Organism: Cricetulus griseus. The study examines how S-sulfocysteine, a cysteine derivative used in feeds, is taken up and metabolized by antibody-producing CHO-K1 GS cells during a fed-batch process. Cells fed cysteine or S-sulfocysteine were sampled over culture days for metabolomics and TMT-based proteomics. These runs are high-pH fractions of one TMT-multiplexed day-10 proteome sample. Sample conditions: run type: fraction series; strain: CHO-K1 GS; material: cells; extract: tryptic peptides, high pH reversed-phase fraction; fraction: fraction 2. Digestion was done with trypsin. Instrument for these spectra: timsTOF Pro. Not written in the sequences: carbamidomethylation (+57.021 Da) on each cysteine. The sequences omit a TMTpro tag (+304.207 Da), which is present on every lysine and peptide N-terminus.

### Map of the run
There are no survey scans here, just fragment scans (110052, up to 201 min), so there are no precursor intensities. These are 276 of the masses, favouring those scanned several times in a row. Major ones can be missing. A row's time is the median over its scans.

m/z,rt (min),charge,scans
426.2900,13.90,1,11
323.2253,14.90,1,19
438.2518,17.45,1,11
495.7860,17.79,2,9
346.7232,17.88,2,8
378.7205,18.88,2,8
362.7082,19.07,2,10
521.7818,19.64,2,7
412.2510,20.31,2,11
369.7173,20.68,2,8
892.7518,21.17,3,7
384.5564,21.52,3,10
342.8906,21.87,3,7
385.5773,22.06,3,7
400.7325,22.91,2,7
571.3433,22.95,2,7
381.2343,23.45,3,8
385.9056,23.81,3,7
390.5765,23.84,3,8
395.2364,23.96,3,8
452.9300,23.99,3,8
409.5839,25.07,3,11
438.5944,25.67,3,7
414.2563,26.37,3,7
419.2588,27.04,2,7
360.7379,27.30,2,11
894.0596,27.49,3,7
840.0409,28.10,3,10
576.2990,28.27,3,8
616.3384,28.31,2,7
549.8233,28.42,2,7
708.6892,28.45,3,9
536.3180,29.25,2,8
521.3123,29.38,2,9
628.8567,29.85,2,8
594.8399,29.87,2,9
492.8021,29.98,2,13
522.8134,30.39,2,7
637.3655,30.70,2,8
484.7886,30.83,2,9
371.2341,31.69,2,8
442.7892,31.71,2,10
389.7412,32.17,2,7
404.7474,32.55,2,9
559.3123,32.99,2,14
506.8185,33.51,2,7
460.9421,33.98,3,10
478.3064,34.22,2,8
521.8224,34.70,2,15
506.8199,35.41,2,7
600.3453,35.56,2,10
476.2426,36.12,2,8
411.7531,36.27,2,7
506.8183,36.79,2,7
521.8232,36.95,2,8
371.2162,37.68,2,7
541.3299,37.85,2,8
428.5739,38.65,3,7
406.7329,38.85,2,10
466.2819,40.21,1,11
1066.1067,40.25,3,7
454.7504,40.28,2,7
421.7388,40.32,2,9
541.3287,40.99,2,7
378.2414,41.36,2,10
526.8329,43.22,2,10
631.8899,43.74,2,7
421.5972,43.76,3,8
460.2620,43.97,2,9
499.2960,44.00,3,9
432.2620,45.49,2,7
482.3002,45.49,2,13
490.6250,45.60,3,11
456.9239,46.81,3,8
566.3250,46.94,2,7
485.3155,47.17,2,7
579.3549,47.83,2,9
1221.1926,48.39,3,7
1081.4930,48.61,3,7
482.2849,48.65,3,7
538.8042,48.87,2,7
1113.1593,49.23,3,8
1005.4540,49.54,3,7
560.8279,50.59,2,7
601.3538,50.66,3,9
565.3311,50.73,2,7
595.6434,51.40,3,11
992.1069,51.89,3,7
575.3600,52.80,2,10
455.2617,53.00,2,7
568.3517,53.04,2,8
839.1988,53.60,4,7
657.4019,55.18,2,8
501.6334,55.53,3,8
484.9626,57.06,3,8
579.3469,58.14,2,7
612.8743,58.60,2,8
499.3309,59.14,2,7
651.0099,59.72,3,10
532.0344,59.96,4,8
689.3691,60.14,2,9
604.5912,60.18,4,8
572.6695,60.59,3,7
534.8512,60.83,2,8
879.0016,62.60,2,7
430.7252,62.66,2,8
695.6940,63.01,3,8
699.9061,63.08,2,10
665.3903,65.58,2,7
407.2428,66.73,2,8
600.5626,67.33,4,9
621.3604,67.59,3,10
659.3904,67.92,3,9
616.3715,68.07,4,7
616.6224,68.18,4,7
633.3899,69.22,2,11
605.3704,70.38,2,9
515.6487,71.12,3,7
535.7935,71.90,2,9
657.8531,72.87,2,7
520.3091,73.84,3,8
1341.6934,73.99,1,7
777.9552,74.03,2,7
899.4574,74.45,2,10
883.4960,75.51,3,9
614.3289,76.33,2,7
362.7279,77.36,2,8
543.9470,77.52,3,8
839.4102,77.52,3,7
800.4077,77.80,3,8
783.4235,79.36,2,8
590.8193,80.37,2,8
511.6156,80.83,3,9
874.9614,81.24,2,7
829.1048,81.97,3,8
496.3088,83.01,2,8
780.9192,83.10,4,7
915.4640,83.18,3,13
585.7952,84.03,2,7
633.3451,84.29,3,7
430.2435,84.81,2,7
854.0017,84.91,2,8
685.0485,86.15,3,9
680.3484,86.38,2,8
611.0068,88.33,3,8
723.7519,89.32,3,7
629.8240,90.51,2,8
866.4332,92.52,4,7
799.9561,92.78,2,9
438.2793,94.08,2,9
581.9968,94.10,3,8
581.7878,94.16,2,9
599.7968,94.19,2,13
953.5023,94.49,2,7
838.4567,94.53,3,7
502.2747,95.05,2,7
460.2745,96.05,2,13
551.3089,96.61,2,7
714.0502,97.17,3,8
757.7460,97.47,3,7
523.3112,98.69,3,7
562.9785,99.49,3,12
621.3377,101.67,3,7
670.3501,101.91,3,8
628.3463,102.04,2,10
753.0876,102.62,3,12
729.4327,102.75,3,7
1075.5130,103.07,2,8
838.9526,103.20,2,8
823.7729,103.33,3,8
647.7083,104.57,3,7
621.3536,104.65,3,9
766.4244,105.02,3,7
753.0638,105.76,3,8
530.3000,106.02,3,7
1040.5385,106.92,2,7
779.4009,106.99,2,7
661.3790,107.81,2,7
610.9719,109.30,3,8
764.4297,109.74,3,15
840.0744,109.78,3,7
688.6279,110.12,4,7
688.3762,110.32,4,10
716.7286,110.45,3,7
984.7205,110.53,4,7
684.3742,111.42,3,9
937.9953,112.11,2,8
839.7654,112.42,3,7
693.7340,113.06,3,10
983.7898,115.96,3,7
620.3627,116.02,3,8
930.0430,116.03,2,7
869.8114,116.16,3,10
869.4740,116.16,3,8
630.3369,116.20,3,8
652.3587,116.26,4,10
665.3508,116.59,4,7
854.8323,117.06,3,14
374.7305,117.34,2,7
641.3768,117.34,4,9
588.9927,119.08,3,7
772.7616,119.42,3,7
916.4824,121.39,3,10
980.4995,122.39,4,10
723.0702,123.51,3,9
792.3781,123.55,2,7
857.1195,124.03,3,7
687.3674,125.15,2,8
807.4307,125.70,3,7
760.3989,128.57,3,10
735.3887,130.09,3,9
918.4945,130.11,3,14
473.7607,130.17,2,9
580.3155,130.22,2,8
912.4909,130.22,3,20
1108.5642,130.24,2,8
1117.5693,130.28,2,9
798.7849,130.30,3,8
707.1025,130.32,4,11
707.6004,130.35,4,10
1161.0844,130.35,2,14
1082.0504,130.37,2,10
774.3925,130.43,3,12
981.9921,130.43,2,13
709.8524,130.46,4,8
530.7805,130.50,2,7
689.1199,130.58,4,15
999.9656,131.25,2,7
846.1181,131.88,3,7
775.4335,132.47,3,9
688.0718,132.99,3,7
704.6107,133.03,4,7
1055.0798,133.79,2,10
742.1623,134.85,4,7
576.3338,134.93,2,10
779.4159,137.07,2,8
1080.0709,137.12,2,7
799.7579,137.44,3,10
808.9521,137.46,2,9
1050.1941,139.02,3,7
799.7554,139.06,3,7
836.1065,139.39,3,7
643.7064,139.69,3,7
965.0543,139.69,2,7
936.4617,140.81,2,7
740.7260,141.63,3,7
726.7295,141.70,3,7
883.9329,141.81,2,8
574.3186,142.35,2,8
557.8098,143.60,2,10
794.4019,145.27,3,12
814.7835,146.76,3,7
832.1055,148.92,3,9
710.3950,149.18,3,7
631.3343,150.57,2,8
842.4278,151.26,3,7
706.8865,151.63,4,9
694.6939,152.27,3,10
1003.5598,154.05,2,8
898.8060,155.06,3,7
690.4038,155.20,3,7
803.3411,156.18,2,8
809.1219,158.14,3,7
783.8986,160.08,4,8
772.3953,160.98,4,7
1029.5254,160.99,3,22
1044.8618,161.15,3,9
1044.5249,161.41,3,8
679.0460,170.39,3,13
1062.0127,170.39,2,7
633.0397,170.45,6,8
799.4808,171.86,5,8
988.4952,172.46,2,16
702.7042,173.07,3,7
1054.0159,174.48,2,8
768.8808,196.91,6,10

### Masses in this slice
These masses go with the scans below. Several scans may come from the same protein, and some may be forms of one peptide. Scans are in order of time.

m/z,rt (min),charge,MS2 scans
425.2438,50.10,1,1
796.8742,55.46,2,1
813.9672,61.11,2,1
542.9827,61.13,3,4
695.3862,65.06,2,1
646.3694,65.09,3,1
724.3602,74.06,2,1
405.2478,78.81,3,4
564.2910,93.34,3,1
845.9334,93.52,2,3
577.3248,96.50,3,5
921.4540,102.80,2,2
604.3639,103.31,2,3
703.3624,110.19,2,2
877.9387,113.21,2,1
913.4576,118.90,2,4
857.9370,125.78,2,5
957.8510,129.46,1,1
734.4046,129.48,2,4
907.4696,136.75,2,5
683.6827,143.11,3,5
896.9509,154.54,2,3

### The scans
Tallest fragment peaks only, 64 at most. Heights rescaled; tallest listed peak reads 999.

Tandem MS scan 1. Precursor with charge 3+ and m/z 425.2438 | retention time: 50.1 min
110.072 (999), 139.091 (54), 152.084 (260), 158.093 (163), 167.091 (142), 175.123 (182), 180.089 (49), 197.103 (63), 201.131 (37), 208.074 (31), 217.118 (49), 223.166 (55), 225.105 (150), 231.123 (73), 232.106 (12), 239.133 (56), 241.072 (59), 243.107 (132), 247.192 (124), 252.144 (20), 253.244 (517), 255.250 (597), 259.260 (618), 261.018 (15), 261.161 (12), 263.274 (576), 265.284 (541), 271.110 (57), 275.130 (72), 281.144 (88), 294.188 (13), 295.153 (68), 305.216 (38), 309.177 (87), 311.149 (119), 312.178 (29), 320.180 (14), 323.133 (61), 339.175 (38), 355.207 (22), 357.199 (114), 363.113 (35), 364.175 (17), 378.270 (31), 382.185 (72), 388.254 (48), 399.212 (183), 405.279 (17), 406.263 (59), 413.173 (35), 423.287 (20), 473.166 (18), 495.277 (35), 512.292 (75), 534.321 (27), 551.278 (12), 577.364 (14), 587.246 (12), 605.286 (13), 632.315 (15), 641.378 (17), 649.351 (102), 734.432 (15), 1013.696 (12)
Marked peaks: 110.072 is immonium H | 399.212 is y_3 | 158.093 is y_1-NH3 | 649.351 is b_3 | 512.292 is y_4 | 382.185 is y_3-NH3 | 295.153 is y_2-NH3 | 406.263 is b_1 | 305.216 is intact tag | 378.270 is a_1 | 312.178 is y_2 | 534.321 is b_2 | 632.315 is b_3-NH3
Peptide call: TQDLISHR, probability 99%

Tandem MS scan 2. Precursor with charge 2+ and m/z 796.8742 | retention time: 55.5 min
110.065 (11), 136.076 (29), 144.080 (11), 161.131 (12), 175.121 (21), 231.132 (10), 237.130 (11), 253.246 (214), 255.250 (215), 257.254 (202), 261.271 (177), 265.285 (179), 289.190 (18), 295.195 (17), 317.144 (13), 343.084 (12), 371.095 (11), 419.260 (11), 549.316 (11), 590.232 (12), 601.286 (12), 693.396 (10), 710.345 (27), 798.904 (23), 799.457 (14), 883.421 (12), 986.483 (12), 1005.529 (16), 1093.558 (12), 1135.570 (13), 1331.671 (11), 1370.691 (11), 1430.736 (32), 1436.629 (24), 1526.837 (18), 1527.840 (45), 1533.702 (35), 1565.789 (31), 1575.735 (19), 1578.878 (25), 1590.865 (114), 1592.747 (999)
Marked peaks: 1592.747 is parent | 136.076 is immonium Y | 710.345 is b_4 | 175.121 is y_1 | 883.421 is y_7 | 986.483 is b_6 | 590.232 is y_5-NH3
Peptide call: TGSCLYGNTCR, probability 90%

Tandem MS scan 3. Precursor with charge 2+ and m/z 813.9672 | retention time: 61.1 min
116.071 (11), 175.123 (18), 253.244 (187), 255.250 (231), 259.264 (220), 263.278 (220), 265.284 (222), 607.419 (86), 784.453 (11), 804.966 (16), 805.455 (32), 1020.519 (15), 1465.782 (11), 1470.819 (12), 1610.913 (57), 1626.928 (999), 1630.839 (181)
Marked peaks: 1626.928 is parent | 607.419 is y_2 | 805.455 is parent-NH3^2 | 804.966 is parent-H2O^2 | 1020.519 is b_7
Peptide call: GSIDEVDKR, probability 60%

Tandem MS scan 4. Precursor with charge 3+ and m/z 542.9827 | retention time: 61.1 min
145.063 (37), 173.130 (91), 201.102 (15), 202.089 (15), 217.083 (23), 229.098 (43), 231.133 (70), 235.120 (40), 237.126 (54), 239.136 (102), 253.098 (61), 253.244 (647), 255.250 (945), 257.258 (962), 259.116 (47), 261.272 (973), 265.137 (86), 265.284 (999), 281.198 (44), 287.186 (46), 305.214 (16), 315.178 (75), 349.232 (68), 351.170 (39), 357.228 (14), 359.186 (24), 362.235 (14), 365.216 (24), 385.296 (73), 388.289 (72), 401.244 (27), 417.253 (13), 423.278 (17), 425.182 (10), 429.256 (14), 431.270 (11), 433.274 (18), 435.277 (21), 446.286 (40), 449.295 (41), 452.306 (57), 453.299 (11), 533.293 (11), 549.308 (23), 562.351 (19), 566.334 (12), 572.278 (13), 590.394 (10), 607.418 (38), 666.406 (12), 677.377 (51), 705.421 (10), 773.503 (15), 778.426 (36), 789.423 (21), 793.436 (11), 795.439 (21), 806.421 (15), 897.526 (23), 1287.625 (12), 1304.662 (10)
Marked peaks: 677.377 is b_4 | 607.418 is y_2 | 778.426 is a_5 | 562.351 is b_3 | 305.214 is intact tag | 806.421 is b_5 | 362.235 is b_1 | 533.293 is y_6^2 | 590.394 is y_2-NH3 | 705.421 is y_3-NH3
Peptide call: GSIDEVDKR, probability 90%

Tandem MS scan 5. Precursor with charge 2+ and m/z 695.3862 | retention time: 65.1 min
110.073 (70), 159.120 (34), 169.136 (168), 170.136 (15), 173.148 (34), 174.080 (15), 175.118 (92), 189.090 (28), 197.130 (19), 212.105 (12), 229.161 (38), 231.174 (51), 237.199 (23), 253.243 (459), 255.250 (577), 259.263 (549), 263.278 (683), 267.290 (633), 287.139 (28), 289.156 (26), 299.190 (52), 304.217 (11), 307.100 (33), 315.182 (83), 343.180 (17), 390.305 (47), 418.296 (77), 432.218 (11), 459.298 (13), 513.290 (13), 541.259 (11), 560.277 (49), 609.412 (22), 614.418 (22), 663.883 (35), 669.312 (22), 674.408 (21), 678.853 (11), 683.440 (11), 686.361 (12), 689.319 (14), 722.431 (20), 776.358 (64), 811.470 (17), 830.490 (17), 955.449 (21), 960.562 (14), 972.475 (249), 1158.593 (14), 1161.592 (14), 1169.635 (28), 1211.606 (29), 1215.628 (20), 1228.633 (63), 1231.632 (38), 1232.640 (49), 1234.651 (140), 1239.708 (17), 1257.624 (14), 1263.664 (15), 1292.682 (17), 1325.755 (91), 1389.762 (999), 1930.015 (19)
Marked peaks: 1389.762 is parent | 972.475 is y_8 | 175.118 is y_1 | 418.296 is b_1 | 776.358 is y_6 | 560.277 is y_4 | 390.305 is a_1 | 614.418 is b_3 | 955.449 is y_8-NH3 | 830.490 is b_5 | 689.319 is y_5 | 683.440 is b_4-H2O | 432.218 is y_3
Peptide call: LPVSEQQER, probability 90%

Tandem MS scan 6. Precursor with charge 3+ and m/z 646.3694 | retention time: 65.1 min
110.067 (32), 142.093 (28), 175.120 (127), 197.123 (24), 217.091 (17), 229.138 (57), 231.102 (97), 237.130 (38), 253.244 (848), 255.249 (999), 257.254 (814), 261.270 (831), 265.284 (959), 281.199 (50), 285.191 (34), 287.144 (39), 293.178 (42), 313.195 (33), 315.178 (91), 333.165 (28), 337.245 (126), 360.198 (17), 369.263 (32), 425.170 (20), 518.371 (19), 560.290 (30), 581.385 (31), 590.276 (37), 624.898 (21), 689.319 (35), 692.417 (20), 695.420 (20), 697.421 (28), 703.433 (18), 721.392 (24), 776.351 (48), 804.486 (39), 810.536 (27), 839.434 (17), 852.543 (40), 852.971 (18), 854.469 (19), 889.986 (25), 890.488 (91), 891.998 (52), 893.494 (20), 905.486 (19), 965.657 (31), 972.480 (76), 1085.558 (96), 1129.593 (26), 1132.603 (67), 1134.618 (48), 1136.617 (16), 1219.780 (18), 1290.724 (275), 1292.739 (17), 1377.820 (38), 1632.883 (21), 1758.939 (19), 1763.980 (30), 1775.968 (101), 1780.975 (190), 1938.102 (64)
Relative to scan 5, this peptide measures about 547.33 Da heavier. Recurring here: that scan's y_1, y_5, y_6 and y_8. Moved by the same mass: scan 5's b_5 to 1377.820 (b_7 here).
Marked peaks: 175.120 is y_1 | 1085.558 is y_9 | 972.480 is y_8 | 776.351 is y_6 | 852.543 is b_2 | 1377.820 is b_7 | 689.319 is y_5 | 369.263 is b_1^2 | 581.385 is b_5^2 | 624.898 is b_6^2
Peptide call: KDLPVSEQQER, probability 90%

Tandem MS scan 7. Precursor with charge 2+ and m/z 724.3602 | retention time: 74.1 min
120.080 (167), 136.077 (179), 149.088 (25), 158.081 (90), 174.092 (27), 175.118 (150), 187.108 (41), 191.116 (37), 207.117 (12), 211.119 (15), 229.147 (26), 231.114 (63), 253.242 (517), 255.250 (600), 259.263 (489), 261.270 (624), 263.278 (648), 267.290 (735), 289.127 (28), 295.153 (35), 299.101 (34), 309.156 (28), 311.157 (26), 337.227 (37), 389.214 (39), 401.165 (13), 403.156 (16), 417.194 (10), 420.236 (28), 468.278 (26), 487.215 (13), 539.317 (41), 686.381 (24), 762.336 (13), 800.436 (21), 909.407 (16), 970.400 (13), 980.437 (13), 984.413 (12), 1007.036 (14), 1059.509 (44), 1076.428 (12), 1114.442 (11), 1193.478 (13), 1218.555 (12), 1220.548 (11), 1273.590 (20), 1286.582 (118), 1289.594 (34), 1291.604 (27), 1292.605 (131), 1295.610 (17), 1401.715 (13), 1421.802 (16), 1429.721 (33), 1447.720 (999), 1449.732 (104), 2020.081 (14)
Marked peaks: 1447.720 is parent | 136.077 is immonium Y | 120.080 is immonium F | 175.118 is y_1 | 1059.509 is b_7 | 539.317 is b_2 | 389.214 is y_3 | 468.278 is b_1 | 686.381 is b_3 | 800.436 is b_4 | 1273.590 is b_9 | 909.407 is y_8 | 980.437 is y_9 | 762.336 is y_7 | 487.215 is y_4-NH3
Peptide call: YAFNSGDVDR, probability 80%

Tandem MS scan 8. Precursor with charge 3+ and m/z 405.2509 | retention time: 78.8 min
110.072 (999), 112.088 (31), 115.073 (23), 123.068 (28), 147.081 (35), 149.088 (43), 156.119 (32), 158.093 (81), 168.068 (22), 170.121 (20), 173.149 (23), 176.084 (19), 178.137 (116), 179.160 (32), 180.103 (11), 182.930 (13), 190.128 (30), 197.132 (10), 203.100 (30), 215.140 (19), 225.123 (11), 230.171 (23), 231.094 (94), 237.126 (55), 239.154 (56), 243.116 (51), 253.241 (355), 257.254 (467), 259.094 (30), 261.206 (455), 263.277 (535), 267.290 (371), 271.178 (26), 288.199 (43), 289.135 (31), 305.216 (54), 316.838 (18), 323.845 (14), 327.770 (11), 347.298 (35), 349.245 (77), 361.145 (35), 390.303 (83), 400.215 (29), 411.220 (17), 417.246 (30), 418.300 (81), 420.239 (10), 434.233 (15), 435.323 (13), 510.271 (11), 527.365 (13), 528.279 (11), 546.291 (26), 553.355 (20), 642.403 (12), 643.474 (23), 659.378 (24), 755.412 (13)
Marked peaks: nothing assigned
Peptide call: no reliable match

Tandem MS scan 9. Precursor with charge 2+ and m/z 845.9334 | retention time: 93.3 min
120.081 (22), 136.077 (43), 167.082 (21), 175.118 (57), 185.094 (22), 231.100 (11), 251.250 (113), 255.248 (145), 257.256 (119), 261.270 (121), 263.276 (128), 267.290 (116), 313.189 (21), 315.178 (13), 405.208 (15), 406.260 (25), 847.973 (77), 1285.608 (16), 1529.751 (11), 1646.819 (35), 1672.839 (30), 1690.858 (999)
Marked peaks: 1690.858 is parent | 175.118 is y_1 | 136.077 is immonium Y | 406.260 is b_1 | 120.081 is immonium F | 1285.608 is y_11 | 405.208 is y_3
Peptide call: TPSYVAFTDTER, probability 80%

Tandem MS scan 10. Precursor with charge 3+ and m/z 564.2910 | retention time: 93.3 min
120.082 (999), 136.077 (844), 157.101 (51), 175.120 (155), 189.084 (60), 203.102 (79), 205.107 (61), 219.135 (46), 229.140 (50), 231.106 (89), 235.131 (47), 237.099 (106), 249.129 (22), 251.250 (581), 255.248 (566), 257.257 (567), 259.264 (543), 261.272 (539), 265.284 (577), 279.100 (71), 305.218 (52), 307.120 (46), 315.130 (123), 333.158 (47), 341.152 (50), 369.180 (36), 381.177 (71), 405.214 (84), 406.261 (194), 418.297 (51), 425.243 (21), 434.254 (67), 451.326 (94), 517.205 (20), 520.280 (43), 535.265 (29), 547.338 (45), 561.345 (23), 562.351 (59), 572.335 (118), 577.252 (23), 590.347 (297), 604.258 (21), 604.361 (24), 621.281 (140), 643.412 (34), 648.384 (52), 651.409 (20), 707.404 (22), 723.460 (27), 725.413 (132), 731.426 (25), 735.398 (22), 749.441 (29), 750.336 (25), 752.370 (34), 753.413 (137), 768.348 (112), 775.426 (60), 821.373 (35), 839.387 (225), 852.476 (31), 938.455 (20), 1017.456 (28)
Marked peaks: 120.082 is immonium F | 136.077 is immonium Y | 590.347 is b_3 | 839.387 is y_7 | 406.261 is b_1 | 175.120 is y_1 | 621.281 is y_5 | 753.413 is b_4 | 725.413 is a_4 | 572.335 is b_3-H2O | 768.348 is y_6 | 405.214 is y_3 | 562.351 is a_3 | 821.373 is y_7-H2O | 852.476 is b_5 | 750.336 is y_6-H2O | 735.398 is b_4-H2O | 604.258 is y_5-NH3 | 938.455 is y_8
Peptide call: TPSYVAFTDTER, probability 99%

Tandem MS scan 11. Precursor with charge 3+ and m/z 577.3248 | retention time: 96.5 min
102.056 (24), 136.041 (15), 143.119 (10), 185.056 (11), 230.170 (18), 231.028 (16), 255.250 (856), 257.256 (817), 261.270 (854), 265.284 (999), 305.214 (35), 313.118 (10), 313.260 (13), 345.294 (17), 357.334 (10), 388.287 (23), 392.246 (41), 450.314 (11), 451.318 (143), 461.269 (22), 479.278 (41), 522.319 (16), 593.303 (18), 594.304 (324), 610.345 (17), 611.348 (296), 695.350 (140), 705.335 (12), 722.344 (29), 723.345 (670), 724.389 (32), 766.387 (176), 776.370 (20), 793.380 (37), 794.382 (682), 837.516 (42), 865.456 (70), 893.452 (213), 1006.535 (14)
Marked peaks: 794.382 is b_5 | 723.345 is b_4 | 594.304 is b_3 | 611.348 is y_2 | 893.452 is b_6 | 766.387 is a_5 | 451.318 is y_1 | 695.350 is a_4 | 865.456 is a_6 | 837.516 is y_4 | 392.246 is b_1 | 479.278 is b_2 | 305.214 is intact tag | 102.056 is immonium E | 461.269 is b_2-H2O | 776.370 is b_5-H2O | 1006.535 is b_7 | 705.335 is b_4-H2O
Peptide call: SSDEAVILCK, probability 99%

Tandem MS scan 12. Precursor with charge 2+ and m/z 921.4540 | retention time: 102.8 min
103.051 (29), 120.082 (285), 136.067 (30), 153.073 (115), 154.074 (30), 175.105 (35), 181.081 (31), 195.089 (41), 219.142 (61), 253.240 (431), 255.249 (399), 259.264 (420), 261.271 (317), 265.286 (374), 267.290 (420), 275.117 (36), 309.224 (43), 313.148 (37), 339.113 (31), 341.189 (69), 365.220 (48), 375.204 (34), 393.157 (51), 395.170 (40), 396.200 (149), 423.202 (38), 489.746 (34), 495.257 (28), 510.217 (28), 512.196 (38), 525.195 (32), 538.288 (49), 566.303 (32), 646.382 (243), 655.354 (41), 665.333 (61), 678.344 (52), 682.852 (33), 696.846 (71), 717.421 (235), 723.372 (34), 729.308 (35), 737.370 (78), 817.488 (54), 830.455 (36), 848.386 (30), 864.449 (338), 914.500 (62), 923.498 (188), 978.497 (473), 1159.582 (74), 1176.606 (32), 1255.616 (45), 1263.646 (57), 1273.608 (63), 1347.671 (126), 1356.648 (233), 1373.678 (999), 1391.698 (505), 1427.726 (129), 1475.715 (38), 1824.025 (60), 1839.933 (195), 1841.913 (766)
Marked peaks: 1373.678 is b_10-H2O | 1391.698 is b_10 | 978.497 is b_6 | 864.449 is b_5 | 120.082 is immonium F | 646.382 is b_3 | 717.421 is b_4 | 1159.582 is b_8-NH3 | 1273.608 is b_9-NH3 | 914.500 is b_6-CH4SO | 313.148 is NPT internal | 1176.606 is b_8
Peptide call: NQVAM(ox)NPTNTVFDA, probability 65%

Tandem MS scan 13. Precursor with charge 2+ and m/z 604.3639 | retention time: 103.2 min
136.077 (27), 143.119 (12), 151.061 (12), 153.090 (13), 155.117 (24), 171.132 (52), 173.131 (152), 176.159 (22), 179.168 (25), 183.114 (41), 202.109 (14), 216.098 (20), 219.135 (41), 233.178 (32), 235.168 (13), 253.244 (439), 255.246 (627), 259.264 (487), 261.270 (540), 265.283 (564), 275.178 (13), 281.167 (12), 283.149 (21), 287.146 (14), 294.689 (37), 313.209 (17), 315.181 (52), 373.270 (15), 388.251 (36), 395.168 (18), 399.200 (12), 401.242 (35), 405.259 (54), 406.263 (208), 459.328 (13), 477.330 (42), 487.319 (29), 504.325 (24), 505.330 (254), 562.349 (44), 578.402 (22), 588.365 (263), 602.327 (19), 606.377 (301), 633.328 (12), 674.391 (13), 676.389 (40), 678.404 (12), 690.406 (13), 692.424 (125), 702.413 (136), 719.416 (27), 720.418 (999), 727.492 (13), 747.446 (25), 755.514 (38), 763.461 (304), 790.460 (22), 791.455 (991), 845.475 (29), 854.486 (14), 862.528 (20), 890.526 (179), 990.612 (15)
Marked peaks: 720.418 is b_4 | 791.455 is b_5 | 763.461 is a_5 | 606.377 is b_3 | 588.365 is b_3-H2O | 505.330 is b_2 | 406.263 is b_1 | 890.526 is b_6 | 702.413 is b_4-H2O | 692.424 is a_4 | 477.330 is a_2 | 219.135 is y_2 | 487.319 is b_2-H2O | 862.528 is a_6 | 216.098 is TN internal
Peptide call: TVTNAVVTV, probability 99%

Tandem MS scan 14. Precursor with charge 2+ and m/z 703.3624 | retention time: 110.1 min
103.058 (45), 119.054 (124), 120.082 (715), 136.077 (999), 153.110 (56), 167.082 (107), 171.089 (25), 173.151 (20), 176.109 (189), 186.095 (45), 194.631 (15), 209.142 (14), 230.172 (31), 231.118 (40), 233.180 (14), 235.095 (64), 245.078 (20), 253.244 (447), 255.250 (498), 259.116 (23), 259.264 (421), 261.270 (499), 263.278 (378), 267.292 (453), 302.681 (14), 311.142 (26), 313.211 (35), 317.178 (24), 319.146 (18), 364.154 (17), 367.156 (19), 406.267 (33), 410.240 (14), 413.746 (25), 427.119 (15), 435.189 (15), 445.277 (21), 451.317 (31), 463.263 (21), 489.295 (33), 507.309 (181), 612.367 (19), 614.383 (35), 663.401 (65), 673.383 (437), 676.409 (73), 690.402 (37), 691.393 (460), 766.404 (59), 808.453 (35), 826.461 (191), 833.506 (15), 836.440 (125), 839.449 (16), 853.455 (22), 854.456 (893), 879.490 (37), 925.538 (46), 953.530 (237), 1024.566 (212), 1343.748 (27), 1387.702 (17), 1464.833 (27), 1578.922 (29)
Marked peaks: 136.077 is immonium Y | 854.456 is b_5 | 120.082 is immonium F | 691.393 is b_4 | 673.383 is b_4-H2O | 953.530 is b_6 | 1024.566 is b_7 | 826.461 is a_5 | 507.309 is b_2 | 836.440 is b_5-H2O | 663.401 is a_4 | 235.095 is y_2 | 925.538 is a_6 | 406.267 is b_1 | 489.295 is b_2-H2O | 364.154 is y_3-H2O | 435.189 is y_4-H2O
Peptide call: TTPSYVAFTD, probability 99%

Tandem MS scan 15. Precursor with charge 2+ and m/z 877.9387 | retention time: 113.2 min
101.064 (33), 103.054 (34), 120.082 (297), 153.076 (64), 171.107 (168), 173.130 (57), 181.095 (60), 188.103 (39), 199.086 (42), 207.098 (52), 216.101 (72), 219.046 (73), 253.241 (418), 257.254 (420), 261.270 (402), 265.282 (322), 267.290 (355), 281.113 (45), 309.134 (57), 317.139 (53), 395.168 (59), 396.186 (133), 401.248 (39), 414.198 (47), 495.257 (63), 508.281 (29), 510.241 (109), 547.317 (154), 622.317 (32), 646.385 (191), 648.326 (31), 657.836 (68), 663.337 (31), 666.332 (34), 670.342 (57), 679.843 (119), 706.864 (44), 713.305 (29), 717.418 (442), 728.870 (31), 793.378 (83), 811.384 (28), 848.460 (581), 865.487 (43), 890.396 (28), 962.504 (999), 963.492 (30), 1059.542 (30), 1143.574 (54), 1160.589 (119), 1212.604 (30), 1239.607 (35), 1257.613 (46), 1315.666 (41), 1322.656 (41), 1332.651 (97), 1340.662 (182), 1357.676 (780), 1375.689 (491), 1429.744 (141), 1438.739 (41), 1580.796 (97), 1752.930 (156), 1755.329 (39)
Marked peaks: 962.504 is b_6 | 1357.676 is b_10-H2O | 848.460 is b_5 | 1375.689 is b_10 | 717.418 is b_4 | 120.082 is immonium F | 646.385 is b_3 | 547.317 is b_2 | 1160.589 is b_8 | 793.378 is y_7 | 1143.574 is b_8-NH3 | 414.198 is PTNT internal | 1257.613 is b_9-NH3 | 281.113 is y_2 | 1059.542 is b_7 | 890.396 is y_8-NH3
Peptide call: NQVAMNPTNTVFD, probability 99%

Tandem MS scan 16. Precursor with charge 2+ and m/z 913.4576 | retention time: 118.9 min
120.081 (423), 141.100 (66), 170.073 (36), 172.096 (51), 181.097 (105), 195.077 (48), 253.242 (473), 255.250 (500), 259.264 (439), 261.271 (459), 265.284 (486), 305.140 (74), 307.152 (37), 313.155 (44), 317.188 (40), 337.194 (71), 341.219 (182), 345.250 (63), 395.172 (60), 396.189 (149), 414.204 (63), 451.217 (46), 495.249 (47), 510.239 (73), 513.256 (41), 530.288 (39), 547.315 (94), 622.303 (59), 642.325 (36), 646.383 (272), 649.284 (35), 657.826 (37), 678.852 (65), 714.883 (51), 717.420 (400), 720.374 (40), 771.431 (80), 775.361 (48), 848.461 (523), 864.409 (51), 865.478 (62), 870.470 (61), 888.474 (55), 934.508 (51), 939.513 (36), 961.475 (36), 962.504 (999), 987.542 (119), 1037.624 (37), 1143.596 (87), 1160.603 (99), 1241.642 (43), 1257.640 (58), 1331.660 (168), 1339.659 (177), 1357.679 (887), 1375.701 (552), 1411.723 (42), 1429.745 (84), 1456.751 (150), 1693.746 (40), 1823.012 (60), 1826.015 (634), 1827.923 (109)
Relative to scan 15, this peptide measures about 71.04 Da heavier. The peaks in common include that scan's b_2, b_3, b_4, b_5, b_6, b_8 and b_10. Shifted by that mass: scan 15's y_7 to 864.409 (y_8 here).
Marked peaks: 962.504 is b_6 | 1357.679 is b_10-H2O | 1375.701 is b_10 | 848.461 is b_5 | 120.081 is immonium F | 717.420 is b_4 | 646.383 is b_3 | 1456.751 is b_11-H2O | 1160.603 is b_8 | 547.315 is b_2 | 934.508 is a_6 | 864.409 is y_8 | 451.217 is y_4 | 530.288 is b_2-NH3 | 649.284 is y_6-NH3
Peptide call: NQVAMNPTNTVFDA, probability 99%

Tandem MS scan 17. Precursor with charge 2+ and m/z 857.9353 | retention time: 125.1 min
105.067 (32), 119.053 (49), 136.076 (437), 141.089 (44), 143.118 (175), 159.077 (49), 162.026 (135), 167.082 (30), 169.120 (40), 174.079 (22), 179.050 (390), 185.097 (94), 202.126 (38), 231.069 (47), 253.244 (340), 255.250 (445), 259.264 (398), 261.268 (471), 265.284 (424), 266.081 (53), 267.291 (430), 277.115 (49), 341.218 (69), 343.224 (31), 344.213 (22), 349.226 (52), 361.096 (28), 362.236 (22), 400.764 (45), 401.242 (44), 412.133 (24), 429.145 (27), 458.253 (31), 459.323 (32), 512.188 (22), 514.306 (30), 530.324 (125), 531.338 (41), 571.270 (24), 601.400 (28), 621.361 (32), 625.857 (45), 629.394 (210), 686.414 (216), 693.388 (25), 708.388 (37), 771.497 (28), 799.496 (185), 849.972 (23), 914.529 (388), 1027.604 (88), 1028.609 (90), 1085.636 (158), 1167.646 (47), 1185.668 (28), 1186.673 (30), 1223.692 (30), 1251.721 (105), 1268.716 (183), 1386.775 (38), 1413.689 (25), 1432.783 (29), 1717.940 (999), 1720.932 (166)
Marked peaks: 136.076 is immonium Y | 179.050 is y_1 | 914.529 is b_7 | 686.414 is b_5 | 629.394 is b_4 | 799.496 is b_6 | 1268.716 is b_11-H2O | 530.324 is b_3 | 1028.609 is b_8 iso1 | 1027.604 is b_8 | 341.218 is AVGI internal | 266.081 is y_2 | 1186.673 is b_10 iso1 | 1185.668 is b_10 | 601.400 is a_4 | 429.145 is y_3 | 362.236 is b_1 | 512.188 is y_4-H2O
Peptide call: GPAVGIDLGTTYSC, probability 99%

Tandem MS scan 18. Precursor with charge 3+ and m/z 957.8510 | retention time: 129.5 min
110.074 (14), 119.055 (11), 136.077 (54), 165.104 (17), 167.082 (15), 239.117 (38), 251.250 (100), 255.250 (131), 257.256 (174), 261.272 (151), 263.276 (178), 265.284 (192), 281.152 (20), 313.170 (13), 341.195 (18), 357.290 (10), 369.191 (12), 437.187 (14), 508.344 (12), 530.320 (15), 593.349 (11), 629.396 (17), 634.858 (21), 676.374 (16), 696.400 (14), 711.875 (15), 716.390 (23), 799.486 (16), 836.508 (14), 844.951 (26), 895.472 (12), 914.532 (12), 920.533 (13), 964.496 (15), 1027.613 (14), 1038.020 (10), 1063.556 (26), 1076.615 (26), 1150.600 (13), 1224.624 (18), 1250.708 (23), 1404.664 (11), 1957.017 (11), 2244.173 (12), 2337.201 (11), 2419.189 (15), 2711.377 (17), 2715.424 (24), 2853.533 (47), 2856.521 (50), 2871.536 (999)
Relative to scan 17, this peptide measures about 1156.68 Da heavier. Shared peaks include that scan's b_3, b_4, b_6, b_7 and b_8.
Marked peaks: 2871.536 is parent | 136.077 is immonium Y | 1076.615 is y_7 | 629.396 is b_4 | 799.486 is b_6 | 711.875 is y_10^2 | 530.320 is b_3 | 110.074 is immonium H | 1027.613 is b_8 | 920.533 is y_5 | 508.344 is y_2 | 914.532 is b_7
Peptide call: GPAVGIDLGTTYSCVGVFQHGK, probability 90%

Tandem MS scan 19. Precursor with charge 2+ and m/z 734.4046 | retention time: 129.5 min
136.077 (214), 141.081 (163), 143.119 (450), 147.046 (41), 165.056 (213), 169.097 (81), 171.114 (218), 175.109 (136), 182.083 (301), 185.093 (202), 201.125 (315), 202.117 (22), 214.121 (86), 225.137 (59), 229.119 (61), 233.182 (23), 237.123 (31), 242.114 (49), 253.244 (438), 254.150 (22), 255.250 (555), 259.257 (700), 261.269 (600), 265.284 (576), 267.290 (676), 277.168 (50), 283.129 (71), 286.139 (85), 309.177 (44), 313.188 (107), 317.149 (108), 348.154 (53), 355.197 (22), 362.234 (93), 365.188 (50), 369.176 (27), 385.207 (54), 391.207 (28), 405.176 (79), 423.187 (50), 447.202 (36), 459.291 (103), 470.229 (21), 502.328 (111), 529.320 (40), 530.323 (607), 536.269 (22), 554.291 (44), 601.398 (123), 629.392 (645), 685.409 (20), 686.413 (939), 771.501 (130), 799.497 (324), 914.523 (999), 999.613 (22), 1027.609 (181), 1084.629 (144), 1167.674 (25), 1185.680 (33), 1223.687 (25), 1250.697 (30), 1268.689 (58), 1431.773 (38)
Against scan 17, this peptide measures about 247.06 Da lighter. The peaks in common include that scan's b_1, b_3, b_4, b_5, b_6, b_7, b_8 and b_10. Moved by the same mass: scan 17's y_3 to 182.083 (y_1 here).
Marked peaks: 914.523 is b_7 | 686.413 is b_5 | 629.392 is b_4 | 530.323 is b_3 | 143.119 is AV-CO internal | 799.497 is b_6 | 182.083 is y_1 | 171.114 is AV internal | 136.077 is immonium Y | 1027.609 is b_8 | 1084.629 is b_9 | 771.501 is a_6 | 601.398 is a_4 | 502.328 is a_3 | 459.291 is b_2 | 362.234 is b_1 | 286.139 is GID internal | 169.097 is PA internal | 283.129 is y_2 | 229.119 is ID internal | 385.207 is VGID internal | 423.187 is y_4-H2O | 1185.680 is b_10 | 1167.674 is b_10-H2O | 536.269 is y_5-H2O | 999.613 is a_8
Peptide call: GPAVGIDLGTTY, probability 99%

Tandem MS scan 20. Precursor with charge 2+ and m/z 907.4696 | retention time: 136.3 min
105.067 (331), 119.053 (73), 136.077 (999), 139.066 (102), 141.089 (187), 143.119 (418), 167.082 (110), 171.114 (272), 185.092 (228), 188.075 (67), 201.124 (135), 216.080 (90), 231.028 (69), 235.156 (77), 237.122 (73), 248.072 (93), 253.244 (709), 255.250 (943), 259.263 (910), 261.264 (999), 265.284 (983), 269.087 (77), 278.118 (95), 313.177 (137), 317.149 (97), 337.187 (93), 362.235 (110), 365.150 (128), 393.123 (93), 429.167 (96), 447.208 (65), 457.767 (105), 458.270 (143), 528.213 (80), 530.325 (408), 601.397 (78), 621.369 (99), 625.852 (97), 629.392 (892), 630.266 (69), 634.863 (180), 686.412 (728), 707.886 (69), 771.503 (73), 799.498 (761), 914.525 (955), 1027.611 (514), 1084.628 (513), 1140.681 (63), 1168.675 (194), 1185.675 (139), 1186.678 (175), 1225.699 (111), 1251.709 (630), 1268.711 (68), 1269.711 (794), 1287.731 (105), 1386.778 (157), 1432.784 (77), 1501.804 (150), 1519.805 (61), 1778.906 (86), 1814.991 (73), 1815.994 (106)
Against scan 17, the neutral mass is about 99.07 Da heavier. Shared peaks include scan 17's b_1, b_3, b_4, b_5, b_6, b_7, b_8 and b_10. Moved by the same mass: scan 17's y_1 to 278.118 (y_2 here), y_2 to 365.150 (y_3 here), y_3 to 528.213 (y_4 here).
Marked peaks: 136.077 is immonium Y | 914.525 is b_7 | 629.392 is b_4 | 799.498 is b_6 | 686.412 is b_5 | 1027.611 is b_8 | 1084.628 is b_9 | 530.325 is b_3 | 1186.678 is b_10 iso1 | 1185.675 is b_10 | 365.150 is y_3 | 362.235 is b_1 | 278.118 is y_2 | 528.213 is y_4 | 601.397 is a_4 | 771.503 is a_6 | 1268.711 is b_11-H2O
Peptide call: GPAVGIDLGTTYSCV, probability 99%

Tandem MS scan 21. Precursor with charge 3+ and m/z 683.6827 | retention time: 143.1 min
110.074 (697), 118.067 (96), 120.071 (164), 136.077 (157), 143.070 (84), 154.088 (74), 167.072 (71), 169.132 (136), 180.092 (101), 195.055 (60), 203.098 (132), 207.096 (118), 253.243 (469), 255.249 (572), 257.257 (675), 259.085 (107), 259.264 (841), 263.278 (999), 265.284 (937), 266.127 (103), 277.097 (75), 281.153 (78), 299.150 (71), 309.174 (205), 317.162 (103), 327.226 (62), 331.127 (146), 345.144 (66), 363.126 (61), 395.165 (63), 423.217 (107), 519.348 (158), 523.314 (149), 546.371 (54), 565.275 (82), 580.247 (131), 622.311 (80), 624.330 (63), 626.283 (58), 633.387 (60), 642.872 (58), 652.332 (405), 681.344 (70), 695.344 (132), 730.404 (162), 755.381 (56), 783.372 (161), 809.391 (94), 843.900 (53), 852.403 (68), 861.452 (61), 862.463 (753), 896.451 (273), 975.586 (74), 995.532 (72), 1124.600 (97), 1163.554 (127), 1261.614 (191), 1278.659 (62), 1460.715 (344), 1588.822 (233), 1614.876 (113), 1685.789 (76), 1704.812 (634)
Marked peaks: 110.074 is immonium H | 652.332 is b_3 | 1460.715 is b_10 | 896.451 is b_5 | 1261.614 is b_8 | 783.372 is b_4 | 695.344 is b_9^2 | 622.311 is b_8-H2O^2 | 1685.789 is b_12-H2O | 995.532 is b_6 | 852.403 is b_12^2 | 395.165 is EHQ internal | 624.330 is a_3 | 843.900 is b_12-NH3^2
Peptide call: SMEMLVEHQAQDILT, probability 99%

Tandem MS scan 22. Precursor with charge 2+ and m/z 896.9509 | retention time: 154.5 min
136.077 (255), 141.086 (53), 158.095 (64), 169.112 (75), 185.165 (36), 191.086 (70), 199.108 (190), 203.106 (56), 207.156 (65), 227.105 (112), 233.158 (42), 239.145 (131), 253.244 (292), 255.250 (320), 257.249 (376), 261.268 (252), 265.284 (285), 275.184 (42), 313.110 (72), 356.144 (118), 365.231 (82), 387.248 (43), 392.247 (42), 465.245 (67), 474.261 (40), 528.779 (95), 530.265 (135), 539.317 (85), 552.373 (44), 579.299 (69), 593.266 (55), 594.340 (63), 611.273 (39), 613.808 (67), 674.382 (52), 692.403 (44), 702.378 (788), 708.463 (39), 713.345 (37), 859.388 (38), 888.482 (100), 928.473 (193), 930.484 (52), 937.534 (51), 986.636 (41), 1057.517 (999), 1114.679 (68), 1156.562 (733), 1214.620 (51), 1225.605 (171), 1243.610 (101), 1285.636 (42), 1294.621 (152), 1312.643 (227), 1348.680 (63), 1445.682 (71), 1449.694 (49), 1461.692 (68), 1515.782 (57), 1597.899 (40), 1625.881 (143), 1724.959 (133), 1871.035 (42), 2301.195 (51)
Marked peaks: 1057.517 is b_6 | 702.378 is b_3 | 136.077 is immonium Y | 1312.643 is b_9-H2O | 928.473 is b_5 | 199.108 is PE-CO internal | 1225.605 is b_8-H2O | 356.144 is PEE internal | 227.105 is PE internal | 1243.610 is b_8 | 539.317 is b_2 | 1461.692 is b_10 | 674.382 is a_3 | 392.247 is b_1
Peptide call: SFYPEEVSSMVLT, probability 99%

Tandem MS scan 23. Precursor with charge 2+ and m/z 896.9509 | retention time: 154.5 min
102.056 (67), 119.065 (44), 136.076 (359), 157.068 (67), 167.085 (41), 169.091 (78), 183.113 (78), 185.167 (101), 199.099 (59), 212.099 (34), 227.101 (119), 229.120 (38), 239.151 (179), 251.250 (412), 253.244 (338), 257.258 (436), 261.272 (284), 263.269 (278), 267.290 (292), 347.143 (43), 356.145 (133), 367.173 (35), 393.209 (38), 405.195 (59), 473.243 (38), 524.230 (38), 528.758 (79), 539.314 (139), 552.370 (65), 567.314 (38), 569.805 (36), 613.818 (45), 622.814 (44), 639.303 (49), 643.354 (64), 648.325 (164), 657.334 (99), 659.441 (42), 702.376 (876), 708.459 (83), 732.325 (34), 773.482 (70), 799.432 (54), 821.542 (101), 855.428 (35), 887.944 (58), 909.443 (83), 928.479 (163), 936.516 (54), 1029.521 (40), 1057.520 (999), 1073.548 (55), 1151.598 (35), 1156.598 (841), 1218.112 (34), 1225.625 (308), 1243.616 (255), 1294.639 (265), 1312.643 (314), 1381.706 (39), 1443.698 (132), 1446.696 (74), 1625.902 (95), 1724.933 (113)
Same precursor as scan 22 and at about the same time. Shared peaks include that scan's b_2, b_3, b_5, b_6 and b_8.
Marked peaks: 1057.520 is b_6 | 702.376 is b_3 | 1156.598 is b_7 | 136.076 is immonium Y | 1312.643 is b_9-H2O | 1225.625 is b_8-H2O | 1243.616 is b_8 | 928.479 is b_5 | 539.314 is b_2 | 356.145 is PEE internal | 1443.698 is b_10-H2O | 227.101 is PE internal | 102.056 is y_1-H2O | 887.944 is parent-H2O^2 | 799.432 is b_4 | 1029.521 is a_6 | 229.120 is EV internal
Peptide call: SFYPEEVSSMVLT, probability 99%

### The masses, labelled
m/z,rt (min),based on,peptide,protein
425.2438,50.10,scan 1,TQDLISHR,Zc3h13
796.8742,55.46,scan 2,TGSCLYGNTCR,Zc3h13
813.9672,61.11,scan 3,GSIDEVDKR (uncertain),"Psmd13, if the peptide is right"
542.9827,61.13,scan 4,GSIDEVDKR,Psmd13
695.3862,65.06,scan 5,LPVSEQQER,Psmd13
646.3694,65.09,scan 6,KDLPVSEQQER,Psmd13
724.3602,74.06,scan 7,YAFNSGDVDR (uncertain),"Psmd13, if the peptide is right"
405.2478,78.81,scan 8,unknown,-
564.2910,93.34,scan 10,TPSYVAFTDTER,HSPA8
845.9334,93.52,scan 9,TPSYVAFTDTER (uncertain),"HSPA8, if the peptide is right"
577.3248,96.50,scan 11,SSDEAVILCK,Psmd13
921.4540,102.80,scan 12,NQVAM(ox)NPTNTVFDA (uncertain),"HSPA8, if the peptide is right"
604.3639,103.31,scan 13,TVTNAVVTV,HSPA8
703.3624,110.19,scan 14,TTPSYVAFTD,HSPA8
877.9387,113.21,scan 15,NQVAMNPTNTVFD,HSPA8
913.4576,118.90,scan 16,NQVAMNPTNTVFDA,HSPA8
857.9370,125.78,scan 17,GPAVGIDLGTTYSC,HSPA8
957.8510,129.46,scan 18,GPAVGIDLGTTYSCVGVFQHGK,HSPA8
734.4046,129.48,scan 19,GPAVGIDLGTTY,HSPA8
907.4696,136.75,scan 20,GPAVGIDLGTTYSCV,HSPA8
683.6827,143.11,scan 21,SMEMLVEHQAQDILT,Psmd13
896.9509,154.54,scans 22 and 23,SFYPEEVSSMVLT,HSPA8

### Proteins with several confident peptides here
- Scans 1 and 2: 2 peptides of Zinc finger CCCH domain-containing protein 13 isoform X1 (Zc3h13, A0A8C2M6R7). These scans cover residues 48-58 and 1009-1016 of its 1738 residues.
- Scans 4, 5, 6, 11 and 21: 5 peptides of 26S proteasome non-ATPase regulatory subunit 13 (Psmd13, A0A098KXC9). These scans cover residues 106-115, 186-196, 322-330 and 362-376 of its 376 residues. Scans 3 and 7 may belong here too.
- Scans 10, 13, 14, 15, 16, 17, 18, 19, 20, 22 and 23: 10 peptides of Heat shock cognate 71 kDa protein (HSPA8, P19378). These scans cover residues 4-25, 37-49, 57-70, 113-125 and 138-146 of its 646 residues. Scans 9 and 12 may belong here too.